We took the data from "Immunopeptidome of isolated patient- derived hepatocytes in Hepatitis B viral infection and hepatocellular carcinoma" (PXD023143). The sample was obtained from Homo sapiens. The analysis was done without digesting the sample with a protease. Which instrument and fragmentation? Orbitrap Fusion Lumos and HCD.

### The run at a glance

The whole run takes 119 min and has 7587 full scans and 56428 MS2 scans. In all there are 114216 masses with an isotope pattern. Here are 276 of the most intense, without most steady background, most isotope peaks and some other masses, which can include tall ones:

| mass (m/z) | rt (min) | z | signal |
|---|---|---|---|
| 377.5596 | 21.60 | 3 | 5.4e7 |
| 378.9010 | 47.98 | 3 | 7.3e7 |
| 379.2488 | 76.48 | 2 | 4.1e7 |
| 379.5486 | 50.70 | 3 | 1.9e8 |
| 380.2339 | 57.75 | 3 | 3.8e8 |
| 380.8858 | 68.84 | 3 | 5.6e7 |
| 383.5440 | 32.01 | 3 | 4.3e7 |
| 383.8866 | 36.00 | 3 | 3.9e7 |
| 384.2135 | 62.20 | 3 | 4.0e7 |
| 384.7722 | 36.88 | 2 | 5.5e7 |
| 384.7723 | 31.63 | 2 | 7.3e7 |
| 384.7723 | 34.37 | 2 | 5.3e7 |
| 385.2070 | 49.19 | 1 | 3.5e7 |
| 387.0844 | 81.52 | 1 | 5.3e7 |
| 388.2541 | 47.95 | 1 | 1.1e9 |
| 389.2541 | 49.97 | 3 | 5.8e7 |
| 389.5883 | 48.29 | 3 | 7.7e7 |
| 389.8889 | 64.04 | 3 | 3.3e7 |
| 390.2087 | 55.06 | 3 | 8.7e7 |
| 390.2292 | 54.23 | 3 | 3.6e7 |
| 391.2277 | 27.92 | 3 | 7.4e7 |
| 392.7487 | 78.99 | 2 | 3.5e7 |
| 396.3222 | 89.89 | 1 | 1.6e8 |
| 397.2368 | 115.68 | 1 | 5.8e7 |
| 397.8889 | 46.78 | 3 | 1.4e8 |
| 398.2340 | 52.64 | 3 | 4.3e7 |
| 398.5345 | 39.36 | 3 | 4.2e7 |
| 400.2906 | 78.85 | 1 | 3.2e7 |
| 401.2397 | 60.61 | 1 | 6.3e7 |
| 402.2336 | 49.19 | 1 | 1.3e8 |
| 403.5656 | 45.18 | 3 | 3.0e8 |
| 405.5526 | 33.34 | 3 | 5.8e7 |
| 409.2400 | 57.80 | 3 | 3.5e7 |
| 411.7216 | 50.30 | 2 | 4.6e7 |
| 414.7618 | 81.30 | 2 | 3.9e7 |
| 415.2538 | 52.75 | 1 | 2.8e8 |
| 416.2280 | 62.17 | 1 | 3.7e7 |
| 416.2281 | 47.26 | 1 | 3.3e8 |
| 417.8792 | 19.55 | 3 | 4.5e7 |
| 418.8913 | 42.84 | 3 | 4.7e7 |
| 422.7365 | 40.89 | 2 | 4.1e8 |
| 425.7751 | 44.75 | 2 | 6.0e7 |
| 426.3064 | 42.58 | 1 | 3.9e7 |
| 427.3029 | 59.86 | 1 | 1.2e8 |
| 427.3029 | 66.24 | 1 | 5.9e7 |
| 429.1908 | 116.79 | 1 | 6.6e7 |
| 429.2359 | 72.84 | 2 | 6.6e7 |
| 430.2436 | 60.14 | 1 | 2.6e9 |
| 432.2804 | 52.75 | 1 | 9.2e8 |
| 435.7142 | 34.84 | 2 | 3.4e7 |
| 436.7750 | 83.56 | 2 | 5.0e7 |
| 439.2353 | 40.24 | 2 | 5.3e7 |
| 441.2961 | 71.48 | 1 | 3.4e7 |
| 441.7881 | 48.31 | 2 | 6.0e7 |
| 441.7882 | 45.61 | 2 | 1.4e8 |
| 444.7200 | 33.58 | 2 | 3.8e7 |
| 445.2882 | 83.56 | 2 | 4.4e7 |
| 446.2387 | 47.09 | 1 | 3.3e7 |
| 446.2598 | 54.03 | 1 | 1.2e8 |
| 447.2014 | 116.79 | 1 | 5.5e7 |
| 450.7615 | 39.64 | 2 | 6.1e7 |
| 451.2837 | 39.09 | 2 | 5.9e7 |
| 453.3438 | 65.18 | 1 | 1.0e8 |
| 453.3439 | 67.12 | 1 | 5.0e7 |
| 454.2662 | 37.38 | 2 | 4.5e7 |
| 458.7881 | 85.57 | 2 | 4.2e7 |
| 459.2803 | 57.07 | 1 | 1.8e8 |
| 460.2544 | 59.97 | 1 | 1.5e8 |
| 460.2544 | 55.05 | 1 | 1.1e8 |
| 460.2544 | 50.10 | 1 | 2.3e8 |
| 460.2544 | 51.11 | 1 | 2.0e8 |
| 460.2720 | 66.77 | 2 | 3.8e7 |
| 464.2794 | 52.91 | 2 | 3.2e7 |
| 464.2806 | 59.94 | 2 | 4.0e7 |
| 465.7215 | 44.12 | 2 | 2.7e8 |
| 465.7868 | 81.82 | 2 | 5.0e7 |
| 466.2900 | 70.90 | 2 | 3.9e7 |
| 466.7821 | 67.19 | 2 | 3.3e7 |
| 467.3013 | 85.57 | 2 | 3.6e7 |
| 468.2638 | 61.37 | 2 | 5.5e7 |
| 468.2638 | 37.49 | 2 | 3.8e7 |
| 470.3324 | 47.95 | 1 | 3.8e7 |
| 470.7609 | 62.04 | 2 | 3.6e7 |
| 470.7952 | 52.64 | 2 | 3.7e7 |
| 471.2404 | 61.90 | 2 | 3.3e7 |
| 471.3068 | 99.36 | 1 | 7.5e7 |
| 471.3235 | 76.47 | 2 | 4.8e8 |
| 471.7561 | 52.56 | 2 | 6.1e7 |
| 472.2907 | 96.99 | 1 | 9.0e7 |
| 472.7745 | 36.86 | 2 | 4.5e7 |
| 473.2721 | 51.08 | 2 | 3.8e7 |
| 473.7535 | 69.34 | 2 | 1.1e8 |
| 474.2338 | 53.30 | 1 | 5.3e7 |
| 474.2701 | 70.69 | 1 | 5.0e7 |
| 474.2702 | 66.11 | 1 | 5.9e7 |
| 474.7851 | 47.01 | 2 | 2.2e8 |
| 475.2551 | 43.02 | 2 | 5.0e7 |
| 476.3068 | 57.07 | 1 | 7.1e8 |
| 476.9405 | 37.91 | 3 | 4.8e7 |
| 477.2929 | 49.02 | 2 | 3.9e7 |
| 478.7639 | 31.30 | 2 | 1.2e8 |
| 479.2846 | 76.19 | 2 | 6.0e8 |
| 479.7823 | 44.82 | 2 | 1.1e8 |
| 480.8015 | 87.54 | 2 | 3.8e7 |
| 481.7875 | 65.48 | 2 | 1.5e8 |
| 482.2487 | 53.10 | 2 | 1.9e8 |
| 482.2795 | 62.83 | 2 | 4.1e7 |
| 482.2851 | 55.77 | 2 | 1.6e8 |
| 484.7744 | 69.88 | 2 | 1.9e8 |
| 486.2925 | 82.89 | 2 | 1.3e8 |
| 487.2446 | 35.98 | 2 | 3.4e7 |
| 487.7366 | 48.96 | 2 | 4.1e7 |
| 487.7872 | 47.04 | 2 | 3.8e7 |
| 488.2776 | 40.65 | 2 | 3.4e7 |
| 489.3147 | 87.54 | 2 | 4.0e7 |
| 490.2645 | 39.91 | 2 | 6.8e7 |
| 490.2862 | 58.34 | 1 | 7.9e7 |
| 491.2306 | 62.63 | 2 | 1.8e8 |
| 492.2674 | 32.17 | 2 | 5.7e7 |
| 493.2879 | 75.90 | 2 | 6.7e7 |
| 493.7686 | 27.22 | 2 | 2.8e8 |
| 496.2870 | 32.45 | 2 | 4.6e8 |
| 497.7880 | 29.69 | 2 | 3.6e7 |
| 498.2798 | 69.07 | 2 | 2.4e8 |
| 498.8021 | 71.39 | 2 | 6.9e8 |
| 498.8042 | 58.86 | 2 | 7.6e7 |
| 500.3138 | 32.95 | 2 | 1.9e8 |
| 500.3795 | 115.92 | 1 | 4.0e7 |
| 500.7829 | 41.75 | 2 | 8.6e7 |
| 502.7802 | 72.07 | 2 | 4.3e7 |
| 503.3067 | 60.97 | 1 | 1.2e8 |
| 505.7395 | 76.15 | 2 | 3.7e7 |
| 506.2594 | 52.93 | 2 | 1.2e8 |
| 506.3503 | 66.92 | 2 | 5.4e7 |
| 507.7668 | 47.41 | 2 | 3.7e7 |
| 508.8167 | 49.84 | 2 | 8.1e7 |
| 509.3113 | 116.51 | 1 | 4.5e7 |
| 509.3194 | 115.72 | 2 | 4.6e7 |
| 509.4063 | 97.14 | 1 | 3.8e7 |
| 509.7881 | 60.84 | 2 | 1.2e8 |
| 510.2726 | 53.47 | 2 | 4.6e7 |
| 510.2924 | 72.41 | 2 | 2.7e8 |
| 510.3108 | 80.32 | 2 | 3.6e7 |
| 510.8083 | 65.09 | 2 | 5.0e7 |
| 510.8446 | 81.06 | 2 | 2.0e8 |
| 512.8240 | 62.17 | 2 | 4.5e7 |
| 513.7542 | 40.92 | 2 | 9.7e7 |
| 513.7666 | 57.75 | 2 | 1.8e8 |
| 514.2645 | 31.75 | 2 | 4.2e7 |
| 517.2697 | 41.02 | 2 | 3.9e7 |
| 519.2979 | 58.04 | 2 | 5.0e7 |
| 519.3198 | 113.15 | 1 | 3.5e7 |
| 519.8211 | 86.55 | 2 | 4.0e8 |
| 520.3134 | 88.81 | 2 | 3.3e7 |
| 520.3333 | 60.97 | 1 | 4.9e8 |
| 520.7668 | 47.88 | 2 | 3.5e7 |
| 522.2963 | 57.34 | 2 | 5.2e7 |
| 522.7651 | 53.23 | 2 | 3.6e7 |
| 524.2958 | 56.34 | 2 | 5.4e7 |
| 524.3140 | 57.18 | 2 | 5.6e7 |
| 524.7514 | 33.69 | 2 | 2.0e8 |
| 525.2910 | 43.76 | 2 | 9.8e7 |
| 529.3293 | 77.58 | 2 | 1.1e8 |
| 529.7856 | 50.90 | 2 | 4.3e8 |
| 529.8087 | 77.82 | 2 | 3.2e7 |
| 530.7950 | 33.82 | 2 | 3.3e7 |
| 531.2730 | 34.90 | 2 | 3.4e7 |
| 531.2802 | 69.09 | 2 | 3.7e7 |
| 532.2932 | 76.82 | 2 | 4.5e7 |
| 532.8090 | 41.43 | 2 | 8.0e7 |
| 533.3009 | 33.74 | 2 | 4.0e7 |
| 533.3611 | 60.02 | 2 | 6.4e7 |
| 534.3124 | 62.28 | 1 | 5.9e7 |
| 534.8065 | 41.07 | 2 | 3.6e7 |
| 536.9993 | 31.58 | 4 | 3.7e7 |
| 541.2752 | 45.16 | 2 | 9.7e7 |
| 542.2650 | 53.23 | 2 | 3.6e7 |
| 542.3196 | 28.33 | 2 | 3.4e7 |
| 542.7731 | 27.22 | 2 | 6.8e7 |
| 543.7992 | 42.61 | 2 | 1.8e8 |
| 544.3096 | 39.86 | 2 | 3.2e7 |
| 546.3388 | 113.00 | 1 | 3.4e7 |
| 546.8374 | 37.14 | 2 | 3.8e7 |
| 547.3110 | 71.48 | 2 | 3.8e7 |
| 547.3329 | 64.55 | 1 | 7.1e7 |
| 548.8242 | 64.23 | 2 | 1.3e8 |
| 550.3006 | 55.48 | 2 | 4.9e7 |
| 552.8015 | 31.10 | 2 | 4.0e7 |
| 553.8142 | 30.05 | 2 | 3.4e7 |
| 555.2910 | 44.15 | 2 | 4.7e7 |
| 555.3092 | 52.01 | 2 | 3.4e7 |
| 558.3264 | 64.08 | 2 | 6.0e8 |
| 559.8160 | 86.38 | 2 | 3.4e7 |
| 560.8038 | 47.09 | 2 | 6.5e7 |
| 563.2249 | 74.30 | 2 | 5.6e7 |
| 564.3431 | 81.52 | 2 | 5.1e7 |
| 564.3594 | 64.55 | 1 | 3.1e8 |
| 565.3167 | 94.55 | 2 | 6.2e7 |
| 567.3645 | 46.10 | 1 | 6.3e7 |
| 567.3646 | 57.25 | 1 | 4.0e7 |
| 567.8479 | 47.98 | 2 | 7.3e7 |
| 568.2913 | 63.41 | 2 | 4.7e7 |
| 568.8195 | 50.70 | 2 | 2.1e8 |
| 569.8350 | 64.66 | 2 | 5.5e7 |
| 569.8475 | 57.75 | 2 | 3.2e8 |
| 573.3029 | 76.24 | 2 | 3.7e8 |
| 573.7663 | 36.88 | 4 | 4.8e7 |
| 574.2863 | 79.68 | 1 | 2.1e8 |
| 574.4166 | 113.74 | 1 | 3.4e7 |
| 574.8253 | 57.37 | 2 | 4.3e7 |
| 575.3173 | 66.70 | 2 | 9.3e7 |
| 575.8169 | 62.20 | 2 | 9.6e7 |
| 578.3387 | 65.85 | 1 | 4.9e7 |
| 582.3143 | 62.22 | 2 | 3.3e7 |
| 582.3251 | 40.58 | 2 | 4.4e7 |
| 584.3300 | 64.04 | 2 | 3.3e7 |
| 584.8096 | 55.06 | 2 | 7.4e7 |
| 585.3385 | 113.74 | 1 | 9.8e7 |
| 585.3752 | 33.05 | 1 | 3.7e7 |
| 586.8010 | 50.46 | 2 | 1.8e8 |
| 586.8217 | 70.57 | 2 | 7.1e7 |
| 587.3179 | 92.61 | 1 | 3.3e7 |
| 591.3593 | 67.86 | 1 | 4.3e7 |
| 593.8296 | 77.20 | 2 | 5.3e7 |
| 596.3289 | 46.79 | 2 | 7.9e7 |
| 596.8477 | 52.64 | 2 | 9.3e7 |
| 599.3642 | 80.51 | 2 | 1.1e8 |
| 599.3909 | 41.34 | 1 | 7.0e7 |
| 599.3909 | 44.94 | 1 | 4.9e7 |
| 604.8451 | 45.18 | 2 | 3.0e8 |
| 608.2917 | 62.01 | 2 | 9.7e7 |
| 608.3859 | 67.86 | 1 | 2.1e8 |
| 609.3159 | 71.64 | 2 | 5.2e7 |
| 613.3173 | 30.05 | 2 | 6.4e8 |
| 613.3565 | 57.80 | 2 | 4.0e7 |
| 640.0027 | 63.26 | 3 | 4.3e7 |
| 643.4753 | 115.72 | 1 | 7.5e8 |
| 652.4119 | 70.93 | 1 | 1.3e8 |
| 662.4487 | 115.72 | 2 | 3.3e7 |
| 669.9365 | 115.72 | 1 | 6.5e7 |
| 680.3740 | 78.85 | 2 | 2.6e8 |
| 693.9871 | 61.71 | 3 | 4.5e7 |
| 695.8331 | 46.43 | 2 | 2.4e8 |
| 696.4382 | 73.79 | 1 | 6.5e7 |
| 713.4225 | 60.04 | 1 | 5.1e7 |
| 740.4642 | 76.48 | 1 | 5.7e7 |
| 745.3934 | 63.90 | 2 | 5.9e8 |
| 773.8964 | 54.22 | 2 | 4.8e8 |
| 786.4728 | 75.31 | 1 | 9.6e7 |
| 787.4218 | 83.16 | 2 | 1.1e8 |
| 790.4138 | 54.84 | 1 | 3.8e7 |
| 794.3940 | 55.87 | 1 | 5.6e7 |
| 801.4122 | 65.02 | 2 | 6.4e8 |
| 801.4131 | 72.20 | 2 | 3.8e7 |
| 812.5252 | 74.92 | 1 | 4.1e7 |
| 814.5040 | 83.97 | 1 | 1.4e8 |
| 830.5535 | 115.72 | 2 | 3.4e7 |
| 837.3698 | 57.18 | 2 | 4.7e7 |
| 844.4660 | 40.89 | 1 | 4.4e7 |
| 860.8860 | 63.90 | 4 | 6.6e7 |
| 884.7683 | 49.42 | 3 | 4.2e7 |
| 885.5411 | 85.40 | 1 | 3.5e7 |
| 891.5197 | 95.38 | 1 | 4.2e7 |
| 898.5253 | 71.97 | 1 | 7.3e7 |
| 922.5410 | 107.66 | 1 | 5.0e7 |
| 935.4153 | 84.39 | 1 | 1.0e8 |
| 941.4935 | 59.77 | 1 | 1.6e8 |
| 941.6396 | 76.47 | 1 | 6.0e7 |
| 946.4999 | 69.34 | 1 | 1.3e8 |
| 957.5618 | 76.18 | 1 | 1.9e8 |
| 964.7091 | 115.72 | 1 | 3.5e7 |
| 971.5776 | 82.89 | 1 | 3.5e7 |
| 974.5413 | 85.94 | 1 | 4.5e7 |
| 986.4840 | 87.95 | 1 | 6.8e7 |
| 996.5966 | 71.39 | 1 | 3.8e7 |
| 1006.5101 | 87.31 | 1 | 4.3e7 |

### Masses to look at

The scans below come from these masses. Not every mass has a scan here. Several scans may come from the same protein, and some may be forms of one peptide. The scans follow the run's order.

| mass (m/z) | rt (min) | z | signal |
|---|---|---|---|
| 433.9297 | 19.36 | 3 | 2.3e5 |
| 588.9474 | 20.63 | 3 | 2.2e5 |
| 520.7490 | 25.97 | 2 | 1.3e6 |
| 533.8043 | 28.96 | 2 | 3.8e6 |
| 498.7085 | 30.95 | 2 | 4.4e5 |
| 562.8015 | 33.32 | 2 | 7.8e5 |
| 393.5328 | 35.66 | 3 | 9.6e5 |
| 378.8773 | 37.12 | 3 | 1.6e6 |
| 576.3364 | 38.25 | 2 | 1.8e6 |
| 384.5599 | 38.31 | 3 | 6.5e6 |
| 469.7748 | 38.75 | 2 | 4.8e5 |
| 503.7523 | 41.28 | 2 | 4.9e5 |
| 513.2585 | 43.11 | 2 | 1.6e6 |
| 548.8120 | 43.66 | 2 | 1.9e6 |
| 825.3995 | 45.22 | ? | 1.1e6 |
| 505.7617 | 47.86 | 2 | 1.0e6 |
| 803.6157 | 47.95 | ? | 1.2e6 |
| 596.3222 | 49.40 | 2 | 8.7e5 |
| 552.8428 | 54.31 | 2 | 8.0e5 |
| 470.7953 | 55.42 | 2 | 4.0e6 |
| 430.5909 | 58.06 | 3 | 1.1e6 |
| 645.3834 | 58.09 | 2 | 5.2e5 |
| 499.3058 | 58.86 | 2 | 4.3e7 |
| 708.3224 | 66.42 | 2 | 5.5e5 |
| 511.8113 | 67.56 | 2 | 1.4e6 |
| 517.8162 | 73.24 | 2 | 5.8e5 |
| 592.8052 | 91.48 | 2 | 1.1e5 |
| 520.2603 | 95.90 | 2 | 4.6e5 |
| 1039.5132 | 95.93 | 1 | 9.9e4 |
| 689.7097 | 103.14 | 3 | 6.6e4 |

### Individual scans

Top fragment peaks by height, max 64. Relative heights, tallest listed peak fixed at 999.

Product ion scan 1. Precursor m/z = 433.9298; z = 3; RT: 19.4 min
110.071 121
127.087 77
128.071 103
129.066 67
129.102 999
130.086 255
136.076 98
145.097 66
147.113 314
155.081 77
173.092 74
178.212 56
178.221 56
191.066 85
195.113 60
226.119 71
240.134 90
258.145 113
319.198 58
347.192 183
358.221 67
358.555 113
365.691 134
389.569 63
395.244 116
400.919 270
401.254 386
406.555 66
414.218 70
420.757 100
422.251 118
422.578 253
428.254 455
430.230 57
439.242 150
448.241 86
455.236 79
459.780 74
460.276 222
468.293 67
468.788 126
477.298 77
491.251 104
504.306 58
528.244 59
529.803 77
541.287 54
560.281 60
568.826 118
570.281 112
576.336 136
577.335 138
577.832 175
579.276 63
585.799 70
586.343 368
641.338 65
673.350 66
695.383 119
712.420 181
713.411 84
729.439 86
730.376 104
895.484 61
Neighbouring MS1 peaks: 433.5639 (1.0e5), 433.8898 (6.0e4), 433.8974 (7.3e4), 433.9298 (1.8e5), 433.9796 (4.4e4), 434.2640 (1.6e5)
Fragment matches:
* 147.113 = y1
* 347.192 = y3
* 460.276 = y4
* 529.803 = y9^2
* 586.343 = y10^2
* 712.420 = b6
* 420.757 = b7^2
* 477.298 = b8^2
* 577.335 = b10^2
* 129.102 = y1-H2O
* 130.086 = y1-NH3
* 258.145 = y2-H2O
* 577.832 = y10-NH3^2
* 695.383 = b6-NH3
* 468.293 = b8-H2O^2
* 468.788 = b8-NH3^2
* 504.306 = b9-NH3^2
* 568.826 = b10-NH3^2
* 428.254 = precursor-NH3^3
Rank 1: KIREANKLAEK
P(correct): 0.99
Protein: Pescadillo homolog (PES1, O00541)

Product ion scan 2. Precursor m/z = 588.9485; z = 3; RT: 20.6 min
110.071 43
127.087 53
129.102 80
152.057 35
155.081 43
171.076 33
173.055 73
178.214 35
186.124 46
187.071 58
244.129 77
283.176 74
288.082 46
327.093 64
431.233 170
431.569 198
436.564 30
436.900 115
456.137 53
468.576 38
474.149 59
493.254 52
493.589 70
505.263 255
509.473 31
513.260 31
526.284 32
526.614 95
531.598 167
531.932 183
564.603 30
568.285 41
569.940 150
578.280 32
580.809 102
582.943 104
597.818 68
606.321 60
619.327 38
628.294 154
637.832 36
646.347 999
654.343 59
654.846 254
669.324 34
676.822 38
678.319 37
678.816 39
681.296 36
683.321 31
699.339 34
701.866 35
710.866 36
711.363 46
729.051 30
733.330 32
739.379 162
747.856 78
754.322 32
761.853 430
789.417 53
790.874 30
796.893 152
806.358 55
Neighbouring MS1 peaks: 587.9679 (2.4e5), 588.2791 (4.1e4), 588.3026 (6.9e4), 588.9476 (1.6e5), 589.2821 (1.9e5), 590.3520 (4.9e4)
Fragment matches: nothing assigned
Rank 1: unidentified

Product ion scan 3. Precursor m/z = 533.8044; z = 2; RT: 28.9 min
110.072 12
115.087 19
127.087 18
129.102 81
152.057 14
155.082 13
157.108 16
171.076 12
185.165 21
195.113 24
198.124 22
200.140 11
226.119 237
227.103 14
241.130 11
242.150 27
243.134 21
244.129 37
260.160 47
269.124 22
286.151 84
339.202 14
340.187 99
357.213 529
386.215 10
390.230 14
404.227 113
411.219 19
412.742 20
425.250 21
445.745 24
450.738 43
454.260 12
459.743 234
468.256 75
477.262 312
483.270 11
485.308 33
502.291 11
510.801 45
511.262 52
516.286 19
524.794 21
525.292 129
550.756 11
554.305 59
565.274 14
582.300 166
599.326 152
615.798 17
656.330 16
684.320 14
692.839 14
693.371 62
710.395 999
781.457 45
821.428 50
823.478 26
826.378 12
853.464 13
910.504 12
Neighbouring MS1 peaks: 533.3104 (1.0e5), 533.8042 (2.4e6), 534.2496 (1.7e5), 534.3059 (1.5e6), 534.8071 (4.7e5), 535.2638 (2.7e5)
Fragment matches:
* 260.160 = y2
* 357.213 = y3
* 485.308 = y4
* 781.457 = y7
* 910.504 = y8
* 286.151 = b2
* 511.262 = b4
* 582.300 = b5
* 710.395 = b6
* 404.227 = b7^2
* 468.256 = b8^2
* 242.150 = y2-H2O
* 243.134 = y2-NH3
* 339.202 = y3-H2O
* 340.187 = y3-NH3
* 269.124 = b2-NH3
* 565.274 = b5-NH3
* 693.371 = b6-NH3
* 459.743 = b8-NH3^2
* 483.270 = a4
* 554.305 = a5
* 524.794 = precursor-H2O^2
* 525.292 = precursor-NH3^2
* 198.124 = internal-PQ-CO
* 200.140 = internal-AK
* 226.119 = internal-PQ
* 227.103 = internal-EP
* 425.250 = internal-PQAK
Rank 1: REPQAKPQL
P(correct): 0.99
Protein: Nuclear mitotic apparatus protein 1 (NUMA1, Q14980)

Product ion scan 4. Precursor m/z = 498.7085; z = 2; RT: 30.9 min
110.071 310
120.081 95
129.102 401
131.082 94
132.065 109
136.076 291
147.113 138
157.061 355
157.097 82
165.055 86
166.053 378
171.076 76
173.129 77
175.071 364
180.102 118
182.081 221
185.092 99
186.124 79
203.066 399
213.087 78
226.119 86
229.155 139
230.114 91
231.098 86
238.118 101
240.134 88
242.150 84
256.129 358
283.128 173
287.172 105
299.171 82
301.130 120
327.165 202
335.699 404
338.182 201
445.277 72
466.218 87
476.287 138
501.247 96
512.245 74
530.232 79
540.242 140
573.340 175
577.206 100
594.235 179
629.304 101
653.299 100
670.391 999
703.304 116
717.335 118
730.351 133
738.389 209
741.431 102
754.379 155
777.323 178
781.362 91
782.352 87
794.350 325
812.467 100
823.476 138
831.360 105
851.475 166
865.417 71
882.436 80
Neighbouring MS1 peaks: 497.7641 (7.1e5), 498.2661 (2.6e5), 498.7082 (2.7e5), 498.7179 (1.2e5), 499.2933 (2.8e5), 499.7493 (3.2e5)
Fragment matches:
* 166.053 = y1
* 594.235 = y4
* 794.350 = y6
* 203.066 = b2
* 540.242 = b5
* 703.304 = b6
* 831.360 = b7
* 230.114 = y2-CH4SO
* 530.232 = y4-CH4SO
* 577.206 = y4-NH3
* 730.351 = y6-CH4SO
* 777.323 = y6-NH3
* 175.071 = a2
* 512.245 = a5
* 338.182 = internal-SIH
* 501.247 = internal-SIHY
* 110.071 = immonium H
* 136.076 = immonium Y
Rank 1: SDSIHYQM(ox)
P(correct): 0.99
Protein: ER membrane protein complex subunit 1 (EMC1, Q8N766)

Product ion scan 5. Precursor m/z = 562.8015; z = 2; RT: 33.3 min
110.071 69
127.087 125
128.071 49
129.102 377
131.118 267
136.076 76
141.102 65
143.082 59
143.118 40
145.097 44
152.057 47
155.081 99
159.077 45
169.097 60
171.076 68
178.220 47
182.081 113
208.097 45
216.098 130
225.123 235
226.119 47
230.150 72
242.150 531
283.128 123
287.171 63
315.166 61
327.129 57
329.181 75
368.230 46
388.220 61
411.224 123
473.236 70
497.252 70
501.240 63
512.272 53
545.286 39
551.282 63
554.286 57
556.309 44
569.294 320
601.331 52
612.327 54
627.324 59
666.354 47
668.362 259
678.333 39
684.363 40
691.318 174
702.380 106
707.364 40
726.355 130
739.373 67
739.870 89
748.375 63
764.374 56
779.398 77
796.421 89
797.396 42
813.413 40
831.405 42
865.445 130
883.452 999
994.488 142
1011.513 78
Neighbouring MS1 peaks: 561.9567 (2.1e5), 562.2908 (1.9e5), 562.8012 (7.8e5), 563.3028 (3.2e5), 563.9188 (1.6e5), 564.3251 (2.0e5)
Fragment matches:
* 182.081 = y1
* 283.128 = y2
* 411.224 = y3
* 512.272 = y4
* 569.294 = y5
* 668.362 = y6
* 796.421 = y7
* 883.452 = y8
* 1011.513 = y9
* 242.150 = b2
* 329.181 = b3
* 556.309 = b5
* 551.282 = y5-H2O
* 779.398 = y7-NH3
* 865.445 = y8-H2O
* 994.488 = y9-NH3
* 497.252 = y9-H2O^2
* 225.123 = b2-NH3
* 554.286 = precursor-NH3^2
* 159.077 = internal-GT
* 216.098 = internal-QS
* 230.150 = internal-TK
* 287.171 = internal-GTK
* 315.166 = internal-SQV
* 388.220 = internal-GTKT
* 136.076 = immonium Y
Rank 1: LQSQVGTKTY
P(correct): 0.99
Protein: Ribosomal RNA processing protein 36 homolog (RRP36, Q96EU6)

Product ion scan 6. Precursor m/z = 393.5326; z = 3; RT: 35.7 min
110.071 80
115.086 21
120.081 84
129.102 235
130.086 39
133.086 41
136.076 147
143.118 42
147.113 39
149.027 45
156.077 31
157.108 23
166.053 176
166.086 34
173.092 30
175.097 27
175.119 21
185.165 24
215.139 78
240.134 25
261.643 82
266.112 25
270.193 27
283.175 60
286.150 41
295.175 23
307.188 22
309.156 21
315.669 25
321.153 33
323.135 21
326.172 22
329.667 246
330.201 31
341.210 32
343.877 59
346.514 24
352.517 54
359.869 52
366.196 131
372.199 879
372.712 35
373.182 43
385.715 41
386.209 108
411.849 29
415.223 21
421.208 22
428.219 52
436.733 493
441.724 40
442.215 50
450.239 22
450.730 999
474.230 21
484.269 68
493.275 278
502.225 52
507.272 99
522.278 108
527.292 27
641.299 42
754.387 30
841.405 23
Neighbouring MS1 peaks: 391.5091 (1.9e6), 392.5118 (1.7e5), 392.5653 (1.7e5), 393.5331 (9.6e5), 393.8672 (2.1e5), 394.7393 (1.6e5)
Fragment matches:
* 166.053 = y1
* 286.150 = b2
* 373.182 = b3
* 502.225 = b4
* 329.667 = b5^2
* 386.209 = b6^2
* 450.730 = b7^2
* 507.272 = b8^2
* 215.139 = y2-CH4SO
* 641.299 = b5-NH3
* 321.153 = b5-NH3^2
* 754.387 = b6-NH3
* 441.724 = b7-H2O^2
* 442.215 = b7-NH3^2
* 474.230 = a4
* 372.199 = precursor-CH4SO^3
Rank 1: RESERLELM(ox)
P(correct): 0.99
Protein: Jun dimerization protein 2 (JDP2, Q8WYK2)

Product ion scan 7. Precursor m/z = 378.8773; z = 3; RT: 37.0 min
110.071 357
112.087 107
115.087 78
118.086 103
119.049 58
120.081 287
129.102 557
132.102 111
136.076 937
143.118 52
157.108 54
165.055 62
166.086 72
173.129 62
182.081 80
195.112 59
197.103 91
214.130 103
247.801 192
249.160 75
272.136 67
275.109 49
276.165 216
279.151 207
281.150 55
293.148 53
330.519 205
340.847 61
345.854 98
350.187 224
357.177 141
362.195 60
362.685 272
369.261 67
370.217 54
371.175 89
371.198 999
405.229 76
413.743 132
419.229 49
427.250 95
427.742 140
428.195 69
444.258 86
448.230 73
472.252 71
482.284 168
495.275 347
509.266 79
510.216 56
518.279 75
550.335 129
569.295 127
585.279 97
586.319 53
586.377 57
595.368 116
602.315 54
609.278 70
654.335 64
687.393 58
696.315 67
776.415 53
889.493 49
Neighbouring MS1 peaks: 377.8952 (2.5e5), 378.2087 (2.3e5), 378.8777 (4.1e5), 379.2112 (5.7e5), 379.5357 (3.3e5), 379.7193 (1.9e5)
Fragment matches:
* 118.086 = y1
* 281.150 = y2
* 550.335 = y4
* 687.393 = y5
* 214.130 = b2
* 448.230 = b4
* 293.148 = b5^2
* 371.198 = b6^2
* 427.742 = b7^2
* 197.103 = b2-NH3
* 362.195 = b6-H2O^2
* 362.685 = b6-NH3^2
* 419.229 = b7-NH3^2
* 110.071 = immonium H
* 112.087 = immonium R-NH3
* 120.081 = immonium F
* 136.076 = immonium Y
Rank 1: GRFSHRIYV
P(correct): 0.99
Protein: Dolichyl-diphosphooligosaccharide--protein glycosyltransferase subunit STT3A (STT3A, P46977)

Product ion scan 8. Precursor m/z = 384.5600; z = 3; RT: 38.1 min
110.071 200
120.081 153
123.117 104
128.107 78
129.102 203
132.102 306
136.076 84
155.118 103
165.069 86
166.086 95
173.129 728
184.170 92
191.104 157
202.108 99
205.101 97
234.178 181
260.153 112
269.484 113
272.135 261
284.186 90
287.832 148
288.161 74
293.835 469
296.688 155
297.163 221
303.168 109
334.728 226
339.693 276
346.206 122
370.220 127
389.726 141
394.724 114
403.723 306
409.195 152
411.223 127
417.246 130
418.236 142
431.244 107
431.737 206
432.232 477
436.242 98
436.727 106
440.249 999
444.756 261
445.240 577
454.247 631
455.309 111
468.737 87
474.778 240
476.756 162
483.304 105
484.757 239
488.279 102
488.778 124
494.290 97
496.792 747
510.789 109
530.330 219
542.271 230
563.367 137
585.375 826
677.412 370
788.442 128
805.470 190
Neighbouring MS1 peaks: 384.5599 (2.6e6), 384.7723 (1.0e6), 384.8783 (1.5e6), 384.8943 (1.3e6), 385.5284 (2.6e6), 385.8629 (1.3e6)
Fragment matches:
* 132.102 = y1
* 272.135 = b2
* 409.195 = b3
* 205.101 = b3^2
* 339.693 = b5^2
* 403.723 = b6^2
* 454.247 = b7^2
* 510.789 = b8^2
* 445.240 = b7-H2O^2
* 110.071 = immonium H
Rank 1: RDHLRQTLL
P(correct): 0.99
Protein: Cullin-3 (CUL3, Q13618)

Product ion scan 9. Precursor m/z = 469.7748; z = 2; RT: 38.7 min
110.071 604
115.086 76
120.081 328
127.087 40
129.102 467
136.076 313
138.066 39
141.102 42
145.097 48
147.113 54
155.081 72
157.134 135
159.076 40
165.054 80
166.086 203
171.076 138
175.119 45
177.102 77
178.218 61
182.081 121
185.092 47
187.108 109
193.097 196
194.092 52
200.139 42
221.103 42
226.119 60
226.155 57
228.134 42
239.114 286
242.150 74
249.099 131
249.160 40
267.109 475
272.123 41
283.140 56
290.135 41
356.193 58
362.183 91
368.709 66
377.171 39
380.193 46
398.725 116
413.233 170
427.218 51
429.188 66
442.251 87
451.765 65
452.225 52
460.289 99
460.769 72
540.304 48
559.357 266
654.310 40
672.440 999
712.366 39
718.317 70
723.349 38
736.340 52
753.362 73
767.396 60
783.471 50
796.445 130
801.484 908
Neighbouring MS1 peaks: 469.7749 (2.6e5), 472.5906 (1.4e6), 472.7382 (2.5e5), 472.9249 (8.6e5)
Fragment matches:
* 460.289 = y4
* 559.357 = y5
* 672.440 = y6
* 801.484 = y7
* 267.109 = b2
* 380.193 = b3
* 368.709 = b6^2
* 783.471 = y7-H2O
* 249.099 = b2-H2O
* 362.183 = b3-H2O
* 239.114 = a2
* 460.769 = precursor-H2O^2
* 110.071 = immonium H
Rank 1: HELVTRAL
P(correct): 0.99
Protein: E3 SUMO-protein ligase PIAS4 (PIAS4, Q8N2W9)

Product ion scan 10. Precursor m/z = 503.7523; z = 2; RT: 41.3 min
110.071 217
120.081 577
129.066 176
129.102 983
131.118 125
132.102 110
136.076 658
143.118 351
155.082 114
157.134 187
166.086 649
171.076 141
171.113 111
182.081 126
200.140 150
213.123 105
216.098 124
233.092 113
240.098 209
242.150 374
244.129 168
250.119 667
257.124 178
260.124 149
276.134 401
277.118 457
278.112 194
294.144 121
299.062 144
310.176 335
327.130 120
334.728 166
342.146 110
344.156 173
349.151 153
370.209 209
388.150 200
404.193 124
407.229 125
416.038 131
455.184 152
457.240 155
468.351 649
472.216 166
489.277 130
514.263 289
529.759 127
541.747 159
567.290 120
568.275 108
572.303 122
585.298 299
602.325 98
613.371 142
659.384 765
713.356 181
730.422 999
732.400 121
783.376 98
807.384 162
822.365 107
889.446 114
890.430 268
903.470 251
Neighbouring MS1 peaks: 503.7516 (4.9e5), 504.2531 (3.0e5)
Fragment matches:
* 166.086 = y1
* 294.144 = y2
* 242.150 = b2
* 370.209 = b3
* 457.240 = b4
* 514.263 = b5
* 585.298 = b6
* 713.356 = b7
* 276.134 = y2-H2O
* 277.118 = y2-NH3
* 404.193 = y3-H2O
* 567.290 = b6-H2O
* 568.275 = b6-NH3
* 216.098 = internal-SGA
* 257.124 = internal-GAQ
* 344.156 = internal-QQS
* 120.081 = immonium F
Rank 1: LQQSGAQQF
P(correct): 0.99
Protein: UAP56-interacting factor (FYTTD1, Q96QD9)

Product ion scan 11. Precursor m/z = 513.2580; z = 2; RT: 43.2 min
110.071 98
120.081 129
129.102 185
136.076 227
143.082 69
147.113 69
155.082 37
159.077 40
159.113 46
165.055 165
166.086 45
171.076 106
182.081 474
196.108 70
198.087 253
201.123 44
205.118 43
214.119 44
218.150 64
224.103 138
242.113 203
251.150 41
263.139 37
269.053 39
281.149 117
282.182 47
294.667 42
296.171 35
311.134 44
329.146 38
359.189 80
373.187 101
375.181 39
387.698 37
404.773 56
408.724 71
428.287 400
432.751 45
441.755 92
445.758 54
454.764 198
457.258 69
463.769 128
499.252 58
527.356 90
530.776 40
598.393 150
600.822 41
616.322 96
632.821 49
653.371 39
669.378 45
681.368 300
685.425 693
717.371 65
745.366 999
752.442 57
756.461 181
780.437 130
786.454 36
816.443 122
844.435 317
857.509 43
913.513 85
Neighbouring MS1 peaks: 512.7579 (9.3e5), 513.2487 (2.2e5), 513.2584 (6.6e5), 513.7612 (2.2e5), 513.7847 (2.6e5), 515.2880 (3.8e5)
Fragment matches:
* 182.081 = y1
* 281.149 = y2
* 375.181 = b3
* 616.322 = b6
* 745.366 = b7
* 373.187 = b7^2
* 844.435 = b8
* 263.139 = y2-H2O
* 155.082 = b2-CH4SO
* 681.368 = b7-CH4SO
* 780.437 = b8-CH4SO
* 717.371 = a7
* 816.443 = a8
* 136.076 = immonium Y
Rank 1: AM(ox)RIGAEVY
P(correct): 0.65
Alternatives: AM(ox)RLGAEVY - 0.35
Protein: Beta-enolase (ENO3, P13929) (or a close relative)

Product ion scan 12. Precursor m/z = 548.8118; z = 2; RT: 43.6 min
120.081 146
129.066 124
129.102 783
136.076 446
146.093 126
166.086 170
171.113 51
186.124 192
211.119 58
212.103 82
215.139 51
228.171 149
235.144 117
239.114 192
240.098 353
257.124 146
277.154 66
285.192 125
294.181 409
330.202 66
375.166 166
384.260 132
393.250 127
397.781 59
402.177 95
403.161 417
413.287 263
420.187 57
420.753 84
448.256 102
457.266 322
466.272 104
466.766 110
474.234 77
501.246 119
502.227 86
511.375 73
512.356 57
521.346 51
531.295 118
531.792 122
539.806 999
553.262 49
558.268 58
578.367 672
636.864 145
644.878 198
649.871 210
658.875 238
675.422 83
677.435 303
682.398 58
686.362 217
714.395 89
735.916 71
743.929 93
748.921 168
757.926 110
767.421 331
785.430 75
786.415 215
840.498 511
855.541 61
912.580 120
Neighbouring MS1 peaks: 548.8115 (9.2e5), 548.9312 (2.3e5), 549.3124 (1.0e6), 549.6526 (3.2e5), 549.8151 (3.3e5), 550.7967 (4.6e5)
Fragment matches:
* 166.086 = y1
* 294.181 = y2
* 393.250 = y3
* 521.346 = y4
* 578.367 = y5
* 677.435 = y6
* 840.498 = y7
* 420.753 = y7^2
* 257.124 = b2
* 420.187 = b3
* 466.272 = b8^2
* 277.154 = y2-NH3
* 239.114 = b2-H2O
* 240.098 = b2-NH3
* 402.177 = b3-H2O
* 403.161 = b3-NH3
* 501.246 = b4-H2O
* 502.227 = b4-NH3
* 558.268 = b5-H2O
* 686.362 = b6-H2O
* 785.430 = b7-H2O
* 786.415 = b7-NH3
* 457.266 = b8-H2O^2
* 539.806 = precursor-H2O^2
* 186.124 = internal-GK
* 228.171 = internal-KV
* 285.192 = internal-VGK
* 384.260 = internal-VGKV
* 413.287 = internal-GKVK
* 448.256 = internal-YVGK
* 120.081 = immonium F
* 136.076 = immonium Y
Rank 1: QQYVGKVKF
P(correct): 0.99
Protein: ER membrane protein complex subunit 1 (EMC1, Q8N766)

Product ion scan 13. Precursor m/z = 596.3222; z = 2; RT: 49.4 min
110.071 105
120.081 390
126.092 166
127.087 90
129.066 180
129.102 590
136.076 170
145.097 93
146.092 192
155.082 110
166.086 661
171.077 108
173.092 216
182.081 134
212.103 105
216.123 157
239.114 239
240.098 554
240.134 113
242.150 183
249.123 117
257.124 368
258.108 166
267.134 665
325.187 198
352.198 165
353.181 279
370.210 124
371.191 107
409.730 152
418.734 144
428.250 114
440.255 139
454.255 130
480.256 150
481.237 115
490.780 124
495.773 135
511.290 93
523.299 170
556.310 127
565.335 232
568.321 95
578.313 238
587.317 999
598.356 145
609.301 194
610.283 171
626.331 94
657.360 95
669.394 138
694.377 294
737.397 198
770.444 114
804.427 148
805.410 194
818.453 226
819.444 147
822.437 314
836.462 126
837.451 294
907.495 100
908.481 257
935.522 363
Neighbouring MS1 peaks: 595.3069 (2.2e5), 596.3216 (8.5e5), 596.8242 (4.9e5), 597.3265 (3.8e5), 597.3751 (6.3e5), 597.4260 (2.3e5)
Fragment matches:
* 166.086 = y1
* 267.134 = y2
* 565.335 = y5
* 694.377 = y6
* 822.437 = y7
* 935.522 = y8
* 257.124 = b2
* 370.210 = b3
* 249.123 = y2-H2O
* 804.427 = y7-H2O
* 805.410 = y7-NH3
* 239.114 = b2-H2O
* 240.098 = b2-NH3
* 352.198 = b3-H2O
* 353.181 = b3-NH3
* 480.256 = b4-H2O
* 481.237 = b4-NH3
* 609.301 = b5-H2O
* 610.283 = b5-NH3
* 737.397 = b6-H2O
* 836.462 = b7-H2O
* 837.451 = b7-NH3
* 418.734 = b7-H2O^2
* 907.495 = b8-H2O
* 908.481 = b8-NH3
* 454.255 = b8-H2O^2
* 587.317 = precursor-H2O^2
* 145.097 = internal-AT-CO
* 155.082 = internal-AT-H2O
* 173.092 = internal-AT
* 242.150 = internal-QI
* 258.108 = internal-QE
* 371.191 = internal-IQE
* 428.250 = internal-EKVA
* 120.081 = immonium F
Rank 1: QQIQEKVATF
P(correct): 0.99
Protein: Serine/arginine repetitive matrix protein 2 (SRRM2, Q9UQ35)

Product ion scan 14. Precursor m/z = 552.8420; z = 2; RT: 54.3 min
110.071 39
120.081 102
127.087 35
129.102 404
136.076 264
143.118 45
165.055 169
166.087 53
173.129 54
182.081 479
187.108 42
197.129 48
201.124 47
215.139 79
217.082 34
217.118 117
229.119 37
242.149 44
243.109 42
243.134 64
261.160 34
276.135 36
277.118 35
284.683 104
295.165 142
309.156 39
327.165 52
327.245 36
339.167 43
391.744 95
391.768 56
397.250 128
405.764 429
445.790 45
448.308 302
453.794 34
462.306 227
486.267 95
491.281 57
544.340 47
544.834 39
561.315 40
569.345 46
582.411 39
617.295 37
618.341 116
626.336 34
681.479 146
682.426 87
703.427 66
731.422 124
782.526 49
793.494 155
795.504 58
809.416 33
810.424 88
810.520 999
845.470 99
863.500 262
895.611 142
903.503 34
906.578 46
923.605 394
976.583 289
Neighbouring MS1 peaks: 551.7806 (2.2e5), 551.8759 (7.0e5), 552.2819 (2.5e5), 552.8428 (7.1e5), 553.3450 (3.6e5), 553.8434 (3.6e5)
Fragment matches:
* 182.081 = y1
* 295.165 = y2
* 863.500 = y7
* 976.583 = y8
* 582.411 = b5
* 681.479 = b6
* 810.520 = b7
* 405.764 = b7^2
* 923.605 = b8
* 462.306 = b8^2
* 793.494 = b7-NH3
* 397.250 = b7-NH3^2
* 906.578 = b8-NH3
* 453.794 = b8-NH3^2
* 782.526 = a7
* 895.611 = a8
* 201.124 = internal-VE-CO
* 215.139 = internal-EI-CO
* 229.119 = internal-VE
* 243.134 = internal-EI
* 136.076 = immonium Y
Rank 1: KLARIVEIY
P(correct): 0.99
Protein: GTP cyclohydrolase 1 (GCH1, P30793)

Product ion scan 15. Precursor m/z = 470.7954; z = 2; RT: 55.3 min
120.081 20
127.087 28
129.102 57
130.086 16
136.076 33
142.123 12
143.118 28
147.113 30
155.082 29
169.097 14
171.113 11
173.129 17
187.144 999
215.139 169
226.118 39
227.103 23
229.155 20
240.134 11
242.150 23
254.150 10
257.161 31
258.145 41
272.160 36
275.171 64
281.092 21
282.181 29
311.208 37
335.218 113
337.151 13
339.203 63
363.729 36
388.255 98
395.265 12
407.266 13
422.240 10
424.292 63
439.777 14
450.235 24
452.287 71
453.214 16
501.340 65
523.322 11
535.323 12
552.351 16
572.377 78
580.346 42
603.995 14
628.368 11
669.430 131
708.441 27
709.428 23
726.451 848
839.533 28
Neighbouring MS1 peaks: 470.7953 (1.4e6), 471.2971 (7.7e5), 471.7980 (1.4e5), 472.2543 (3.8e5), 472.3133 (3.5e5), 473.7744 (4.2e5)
Fragment matches:
* 147.113 = y1
* 275.171 = y2
* 388.255 = y3
* 501.340 = y4
* 572.377 = y5
* 669.430 = y6
* 335.218 = y6^2
* 726.451 = y7
* 363.729 = y7^2
* 839.533 = y8
* 215.139 = b2
* 272.160 = b3
* 129.102 = y1-H2O
* 130.086 = y1-NH3
* 257.161 = y2-H2O
* 258.145 = y2-NH3
* 709.428 = y7-NH3
* 254.150 = b3-H2O
* 422.240 = b5-H2O
* 535.323 = b6-H2O
* 187.144 = a2
* 127.087 = internal-GP-CO
* 143.118 = internal-LG-CO
* 155.082 = internal-GP
* 169.097 = internal-PA
* 171.113 = internal-LG
* 226.118 = internal-GPA
* 242.150 = internal-LQ
* 282.181 = internal-PAL
* 339.203 = internal-LGPA
* 395.265 = internal-PALL
* 523.322 = internal-PALLQ
Rank 1: TLGPALLQK
P(correct): 0.99
Protein: Beta-enolase (ENO3, P13929)

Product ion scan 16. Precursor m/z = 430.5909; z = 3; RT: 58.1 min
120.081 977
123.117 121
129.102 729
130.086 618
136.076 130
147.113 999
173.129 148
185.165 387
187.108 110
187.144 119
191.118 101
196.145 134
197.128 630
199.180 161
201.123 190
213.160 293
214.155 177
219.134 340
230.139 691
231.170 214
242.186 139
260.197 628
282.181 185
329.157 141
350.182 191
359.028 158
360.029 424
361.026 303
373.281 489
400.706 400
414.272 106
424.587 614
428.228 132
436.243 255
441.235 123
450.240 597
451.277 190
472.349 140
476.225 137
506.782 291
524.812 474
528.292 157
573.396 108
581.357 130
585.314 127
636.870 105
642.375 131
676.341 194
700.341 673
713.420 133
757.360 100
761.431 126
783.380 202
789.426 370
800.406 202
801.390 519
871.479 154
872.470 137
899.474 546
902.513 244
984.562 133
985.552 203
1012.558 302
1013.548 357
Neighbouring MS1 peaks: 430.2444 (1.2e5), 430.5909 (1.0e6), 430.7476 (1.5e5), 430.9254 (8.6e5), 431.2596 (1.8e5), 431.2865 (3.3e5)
Fragment matches:
* 147.113 = y1
* 260.197 = y2
* 373.281 = y3
* 187.144 = y3^2
* 472.349 = y4
* 573.396 = y5
* 451.277 = y8^2
* 524.812 = y9^2
* 581.357 = y10^2
* 129.102 = y1-H2O
* 130.086 = y1-NH3
* 242.186 = y2-H2O
* 528.292 = b4-NH3
* 585.314 = b5-NH3
* 700.341 = b6-NH3
* 350.182 = b6-H2O^2
* 800.406 = b7-H2O
* 801.390 = b7-NH3
* 400.706 = b7-H2O^2
* 899.474 = b8-H2O
* 450.240 = b8-H2O^2
* 1012.558 = b9-H2O
* 1013.548 = b9-NH3
* 506.782 = b9-H2O^2
* 214.155 = a2
* 424.587 = precursor-H2O^3
* 173.129 = internal-TV-CO
* 185.165 = internal-VL-CO
* 201.123 = internal-TV
* 213.160 = internal-VL
* 329.157 = internal-RGD
* 476.225 = internal-FRGD
* 120.081 = immonium F
Rank 1: QLFRGDTVLLK
P(correct): 0.99
Protein: Transitional endoplasmic reticulum ATPase (VCP, P55072)

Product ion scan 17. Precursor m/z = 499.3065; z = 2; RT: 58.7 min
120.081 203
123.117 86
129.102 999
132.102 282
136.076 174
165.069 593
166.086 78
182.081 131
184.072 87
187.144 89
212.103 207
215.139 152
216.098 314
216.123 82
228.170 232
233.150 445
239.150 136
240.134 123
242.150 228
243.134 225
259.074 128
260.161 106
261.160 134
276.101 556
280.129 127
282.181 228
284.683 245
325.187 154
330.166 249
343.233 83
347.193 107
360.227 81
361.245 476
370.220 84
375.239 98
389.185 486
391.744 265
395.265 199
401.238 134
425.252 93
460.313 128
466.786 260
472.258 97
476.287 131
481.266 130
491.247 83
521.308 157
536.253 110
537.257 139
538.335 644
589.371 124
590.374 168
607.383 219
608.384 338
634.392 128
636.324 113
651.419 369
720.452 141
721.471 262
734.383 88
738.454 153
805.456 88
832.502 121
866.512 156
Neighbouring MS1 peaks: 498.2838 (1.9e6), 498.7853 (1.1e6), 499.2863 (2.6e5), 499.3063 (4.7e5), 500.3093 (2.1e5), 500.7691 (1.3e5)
Fragment matches:
* 132.102 = y1
* 260.161 = y2
* 347.193 = y3
* 425.252 = b4
* 538.335 = b5
* 651.419 = b6
* 738.454 = b7
* 866.512 = b8
* 242.150 = y2-H2O
* 243.134 = y2-NH3
* 330.166 = y3-NH3
* 239.150 = b2-H2O
* 240.134 = b2-NH3
* 521.308 = b5-NH3
* 261.160 = b5-NH3^2
* 634.392 = b6-NH3
* 282.181 = internal-PAI
* 395.265 = internal-PAII
Rank 1: KQPAIISQL
P(correct): 0.99
Protein: ATP-dependent RNA helicase A (DHX9, Q08211)
Further peaks fit a co-eluting peptide: M(ox)QIFVKTL [z=2] - y2 233.150, b2 276.101, y3 361.245, b3 389.185, y4 460.313, b4 536.253, y5 607.383

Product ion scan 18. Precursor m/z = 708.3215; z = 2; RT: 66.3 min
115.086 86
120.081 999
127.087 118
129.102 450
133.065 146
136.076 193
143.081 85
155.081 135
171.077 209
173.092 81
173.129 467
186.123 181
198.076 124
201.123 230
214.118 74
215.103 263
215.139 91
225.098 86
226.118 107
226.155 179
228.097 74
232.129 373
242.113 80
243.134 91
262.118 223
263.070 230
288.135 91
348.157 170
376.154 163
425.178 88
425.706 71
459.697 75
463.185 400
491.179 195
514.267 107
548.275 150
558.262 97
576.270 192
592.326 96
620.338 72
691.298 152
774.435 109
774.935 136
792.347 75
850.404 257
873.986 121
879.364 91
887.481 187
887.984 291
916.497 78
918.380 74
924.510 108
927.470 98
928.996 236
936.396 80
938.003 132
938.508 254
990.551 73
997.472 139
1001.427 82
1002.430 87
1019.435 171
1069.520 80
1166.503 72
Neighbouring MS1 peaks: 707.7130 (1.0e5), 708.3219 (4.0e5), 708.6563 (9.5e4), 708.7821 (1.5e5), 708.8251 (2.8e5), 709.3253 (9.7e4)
Fragment matches:
* 232.129 = y2
* 201.123 = b2
* 348.157 = b3
* 463.185 = b4
* 576.270 = b5
* 691.298 = b6
* 792.347 = b7
* 879.364 = b8
* 936.396 = b9
* 214.118 = y2-H2O
* 215.103 = y2-NH3
* 558.262 = b5-H2O
* 918.380 = b9-H2O
* 1019.435 = b10-H2O
* 1166.503 = b11-H2O
* 173.129 = a2
* 548.275 = a5
* 376.154 = internal-M(ox)DI
* 491.179 = internal-M(ox)DID
* 120.081 = immonium F
Rank 1: TVM(ox)DIDTSGTFNV
P(correct): 0.99
Protein: Peroxisomal 2,4-dienoyl-CoA reductase [(3E)-enoyl-CoA-producing] (DECR2, Q9NUI1)

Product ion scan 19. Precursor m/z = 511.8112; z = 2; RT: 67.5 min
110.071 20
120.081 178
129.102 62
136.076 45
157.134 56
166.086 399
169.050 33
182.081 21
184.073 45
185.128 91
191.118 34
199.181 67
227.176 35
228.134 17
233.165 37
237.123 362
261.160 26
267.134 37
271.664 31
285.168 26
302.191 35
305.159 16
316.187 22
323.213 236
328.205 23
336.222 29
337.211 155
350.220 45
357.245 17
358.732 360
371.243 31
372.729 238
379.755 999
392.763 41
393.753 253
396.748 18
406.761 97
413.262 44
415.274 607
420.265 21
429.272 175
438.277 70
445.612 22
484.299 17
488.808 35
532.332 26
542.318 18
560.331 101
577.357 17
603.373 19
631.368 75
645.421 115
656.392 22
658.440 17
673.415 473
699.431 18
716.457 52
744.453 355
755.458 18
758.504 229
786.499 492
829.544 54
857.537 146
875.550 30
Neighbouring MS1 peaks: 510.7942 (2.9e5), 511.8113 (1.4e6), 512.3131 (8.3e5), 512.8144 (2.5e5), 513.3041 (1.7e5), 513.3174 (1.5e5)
Fragment matches:
* 166.086 = y1
* 237.123 = y2
* 285.168 = b3
* 413.262 = b4
* 560.331 = b5
* 673.415 = b6
* 337.211 = b6^2
* 786.499 = b7
* 393.753 = b7^2
* 857.537 = b8
* 429.272 = b8^2
* 542.318 = b5-H2O
* 271.664 = b5-H2O^2
* 656.392 = b6-NH3
* 328.205 = b6-H2O^2
* 420.265 = b8-H2O^2
* 532.332 = a5
* 645.421 = a6
* 758.504 = a7
* 829.544 = a8
* 120.081 = immonium F
Rank 1: GARKFLIAF
P(correct): 0.99
Protein: Formimidoyltransferase-cyclodeaminase (FTCD, O95954)

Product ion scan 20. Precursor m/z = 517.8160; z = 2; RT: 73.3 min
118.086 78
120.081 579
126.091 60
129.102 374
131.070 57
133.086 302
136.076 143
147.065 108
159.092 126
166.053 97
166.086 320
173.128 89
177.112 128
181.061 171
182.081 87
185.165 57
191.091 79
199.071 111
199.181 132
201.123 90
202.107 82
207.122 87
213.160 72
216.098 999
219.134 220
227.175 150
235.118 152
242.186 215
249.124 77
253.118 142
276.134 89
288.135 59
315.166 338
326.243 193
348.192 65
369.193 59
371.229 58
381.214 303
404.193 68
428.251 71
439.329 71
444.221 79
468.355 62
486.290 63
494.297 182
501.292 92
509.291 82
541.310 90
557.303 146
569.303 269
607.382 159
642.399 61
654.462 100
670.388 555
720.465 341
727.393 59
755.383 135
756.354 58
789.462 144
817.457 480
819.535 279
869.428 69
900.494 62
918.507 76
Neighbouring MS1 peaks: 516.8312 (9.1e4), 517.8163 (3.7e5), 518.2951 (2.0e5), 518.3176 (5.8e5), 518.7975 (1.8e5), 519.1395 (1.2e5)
Fragment matches:
* 166.086 = y1
* 253.118 = y2
* 381.214 = y3
* 494.297 = y4
* 607.382 = y5
* 720.465 = y6
* 819.535 = y7
* 216.098 = b2
* 315.166 = b3
* 428.251 = b4
* 199.071 = b2-NH3
* 326.243 = internal-VLL
* 439.329 = internal-VLLL
* 468.355 = internal-LLLK
* 120.081 = immonium F
Rank 1: SQVLLLKSF
P(correct): 0.99
Protein: Transmembrane emp24 domain-containing protein 3 (TMED3, Q9Y3Q3)
Further peaks fit a co-eluting peptide: TRADLIFTV [z=2] - y1 118.086, y2 219.134, b4 444.221, b5 557.303, b6 670.388, b7 817.457, b8 918.507

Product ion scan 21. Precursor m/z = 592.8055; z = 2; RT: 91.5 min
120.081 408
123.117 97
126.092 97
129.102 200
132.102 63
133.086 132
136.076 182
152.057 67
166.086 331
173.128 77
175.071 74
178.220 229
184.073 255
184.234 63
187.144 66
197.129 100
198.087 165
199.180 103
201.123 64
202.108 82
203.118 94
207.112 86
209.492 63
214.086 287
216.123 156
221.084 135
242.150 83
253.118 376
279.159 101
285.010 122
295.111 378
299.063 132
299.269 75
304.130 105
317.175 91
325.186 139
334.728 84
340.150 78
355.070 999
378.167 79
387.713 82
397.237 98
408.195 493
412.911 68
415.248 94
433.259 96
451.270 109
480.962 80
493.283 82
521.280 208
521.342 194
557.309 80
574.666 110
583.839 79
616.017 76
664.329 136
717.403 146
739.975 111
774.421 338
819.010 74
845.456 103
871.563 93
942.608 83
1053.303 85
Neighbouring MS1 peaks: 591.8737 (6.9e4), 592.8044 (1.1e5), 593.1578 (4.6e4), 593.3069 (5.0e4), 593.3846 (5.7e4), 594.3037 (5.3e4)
Fragment matches:
* 166.086 = y1
* 253.118 = y2
* 340.150 = y3
* 664.329 = y7
* 295.111 = b2
* 408.195 = b3
* 521.280 = b4
* 717.403 = b6
* 774.421 = b7
* 845.456 = b8
* 493.283 = a4
* 325.186 = internal-PVGA
* 120.081 = immonium F
Rank 1: FM(ox)ILPVGASSF
P(correct): 0.99
Protein: Beta-enolase (ENO3, P13929)

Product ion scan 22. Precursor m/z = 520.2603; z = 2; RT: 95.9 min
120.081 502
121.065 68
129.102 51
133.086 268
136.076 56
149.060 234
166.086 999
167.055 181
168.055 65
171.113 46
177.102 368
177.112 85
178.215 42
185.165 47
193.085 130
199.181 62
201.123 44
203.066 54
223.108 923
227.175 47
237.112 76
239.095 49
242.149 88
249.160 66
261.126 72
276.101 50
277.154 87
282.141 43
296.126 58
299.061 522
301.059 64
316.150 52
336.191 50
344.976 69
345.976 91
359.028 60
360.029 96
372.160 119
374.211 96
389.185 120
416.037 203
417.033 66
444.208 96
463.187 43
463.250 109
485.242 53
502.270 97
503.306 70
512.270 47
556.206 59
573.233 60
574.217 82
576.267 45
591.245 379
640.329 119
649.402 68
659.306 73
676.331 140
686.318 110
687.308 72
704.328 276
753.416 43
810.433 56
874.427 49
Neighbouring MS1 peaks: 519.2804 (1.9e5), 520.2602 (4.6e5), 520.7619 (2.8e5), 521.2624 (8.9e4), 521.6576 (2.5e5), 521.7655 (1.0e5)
Fragment matches:
* 166.086 = y1
* 223.108 = y2
* 336.191 = y3
* 203.066 = b2
* 316.150 = b3
* 444.208 = b4
* 591.245 = b5
* 704.328 = b6
* 874.427 = b8
* 573.233 = b5-H2O
* 574.217 = b5-NH3
* 640.329 = b6-CH4SO
* 686.318 = b6-H2O
* 753.416 = b7-CH4SO
* 810.433 = b8-CH4SO
* 676.331 = a6
* 171.113 = internal-LG
* 199.181 = internal-LL-CO
* 227.175 = internal-LL
* 242.149 = internal-LQ
* 261.126 = internal-M(ox)L
* 276.101 = internal-QM(ox)
* 374.211 = internal-M(ox)LL
* 389.185 = internal-LQM(ox)
* 502.270 = internal-LQM(ox)L
* 120.081 = immonium F
Rank 1: SDLQM(ox)LLGF
P(correct): 0.99
Protein: E3 SUMO-protein ligase PIAS4 (PIAS4, Q8N2W9)

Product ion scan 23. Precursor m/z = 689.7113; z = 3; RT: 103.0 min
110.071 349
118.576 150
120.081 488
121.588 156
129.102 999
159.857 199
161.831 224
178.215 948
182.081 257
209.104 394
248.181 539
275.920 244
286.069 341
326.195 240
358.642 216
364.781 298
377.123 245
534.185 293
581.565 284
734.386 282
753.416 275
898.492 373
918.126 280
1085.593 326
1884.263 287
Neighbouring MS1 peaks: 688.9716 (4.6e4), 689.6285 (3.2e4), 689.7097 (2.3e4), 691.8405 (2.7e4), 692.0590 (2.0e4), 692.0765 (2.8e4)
Fragment matches: nothing assigned
Rank 1: unassigned

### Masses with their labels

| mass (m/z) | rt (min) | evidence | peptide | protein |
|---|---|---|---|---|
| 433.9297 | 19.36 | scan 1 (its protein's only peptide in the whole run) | KIREANKLAEK | PES1 (rests on one peptide) |
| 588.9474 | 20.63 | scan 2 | unlabelled | - |
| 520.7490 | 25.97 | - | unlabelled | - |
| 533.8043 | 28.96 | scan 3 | REPQAKPQL | NUMA1 |
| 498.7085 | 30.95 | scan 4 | SDSIHYQM(ox) | EMC1 |
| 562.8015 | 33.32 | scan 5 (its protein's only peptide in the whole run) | LQSQVGTKTY | RRP36 (rests on one peptide) |
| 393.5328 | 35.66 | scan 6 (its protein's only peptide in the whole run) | RESERLELM(ox) | JDP2 (rests on one peptide) |
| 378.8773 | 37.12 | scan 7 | GRFSHRIYV | STT3A |
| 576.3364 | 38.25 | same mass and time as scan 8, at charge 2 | RDHLRQTLL | CUL3 |
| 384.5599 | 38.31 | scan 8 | RDHLRQTLL | CUL3 |
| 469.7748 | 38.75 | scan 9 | HELVTRAL | PIAS4 |
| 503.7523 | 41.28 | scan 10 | LQQSGAQQF | FYTTD1 |
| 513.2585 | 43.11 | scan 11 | AM(ox)RIGAEVY (I or L uncertain) | ENO3 (or a close relative) |
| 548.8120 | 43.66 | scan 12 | QQYVGKVKF | EMC1 |
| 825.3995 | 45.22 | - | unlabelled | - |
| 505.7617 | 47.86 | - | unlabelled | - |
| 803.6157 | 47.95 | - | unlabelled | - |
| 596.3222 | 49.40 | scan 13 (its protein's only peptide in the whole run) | QQIQEKVATF | SRRM2 (rests on one peptide) |
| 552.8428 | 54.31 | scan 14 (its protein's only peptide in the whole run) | KLARIVEIY | GCH1 (rests on one peptide) |
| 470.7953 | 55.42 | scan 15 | TLGPALLQK | ENO3 |
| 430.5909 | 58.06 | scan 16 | QLFRGDTVLLK | VCP |
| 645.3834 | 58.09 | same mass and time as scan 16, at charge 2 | QLFRGDTVLLK | VCP |
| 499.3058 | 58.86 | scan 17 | KQPAIISQL | DHX9 |
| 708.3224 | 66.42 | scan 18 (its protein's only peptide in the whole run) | TVM(ox)DIDTSGTFNV | DECR2 (rests on one peptide) |
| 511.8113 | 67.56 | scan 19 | GARKFLIAF | FTCD |
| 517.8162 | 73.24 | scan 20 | SQVLLLKSF | TMED3 |
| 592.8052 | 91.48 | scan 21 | FM(ox)ILPVGASSF | ENO3 |
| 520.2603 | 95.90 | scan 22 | SDLQM(ox)LLGF | PIAS4 |
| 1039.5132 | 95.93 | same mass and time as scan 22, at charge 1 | SDLQM(ox)LLGF | PIAS4 |
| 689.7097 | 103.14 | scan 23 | unlabelled | - |

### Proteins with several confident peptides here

- Scans 4 and 12: 2 peptides of ER membrane protein complex subunit 1 (EMC1, Q8N766). These scans cover residues 34-42 and 170-177 of its 993 residues.
- Scans 9 and 22: 2 peptides of E3 SUMO-protein ligase PIAS4 (PIAS4, Q8N2W9). These scans cover residues 18-26 and 36-43 of its 510 residues.
- Scans 11, 15 and 21: 3 peptides of Beta-enolase (ENO3, P13929). These scans cover residues 72-80, 168-178 and 181-189 of its 434 residues. 1 of the peptides could also come from a close relative.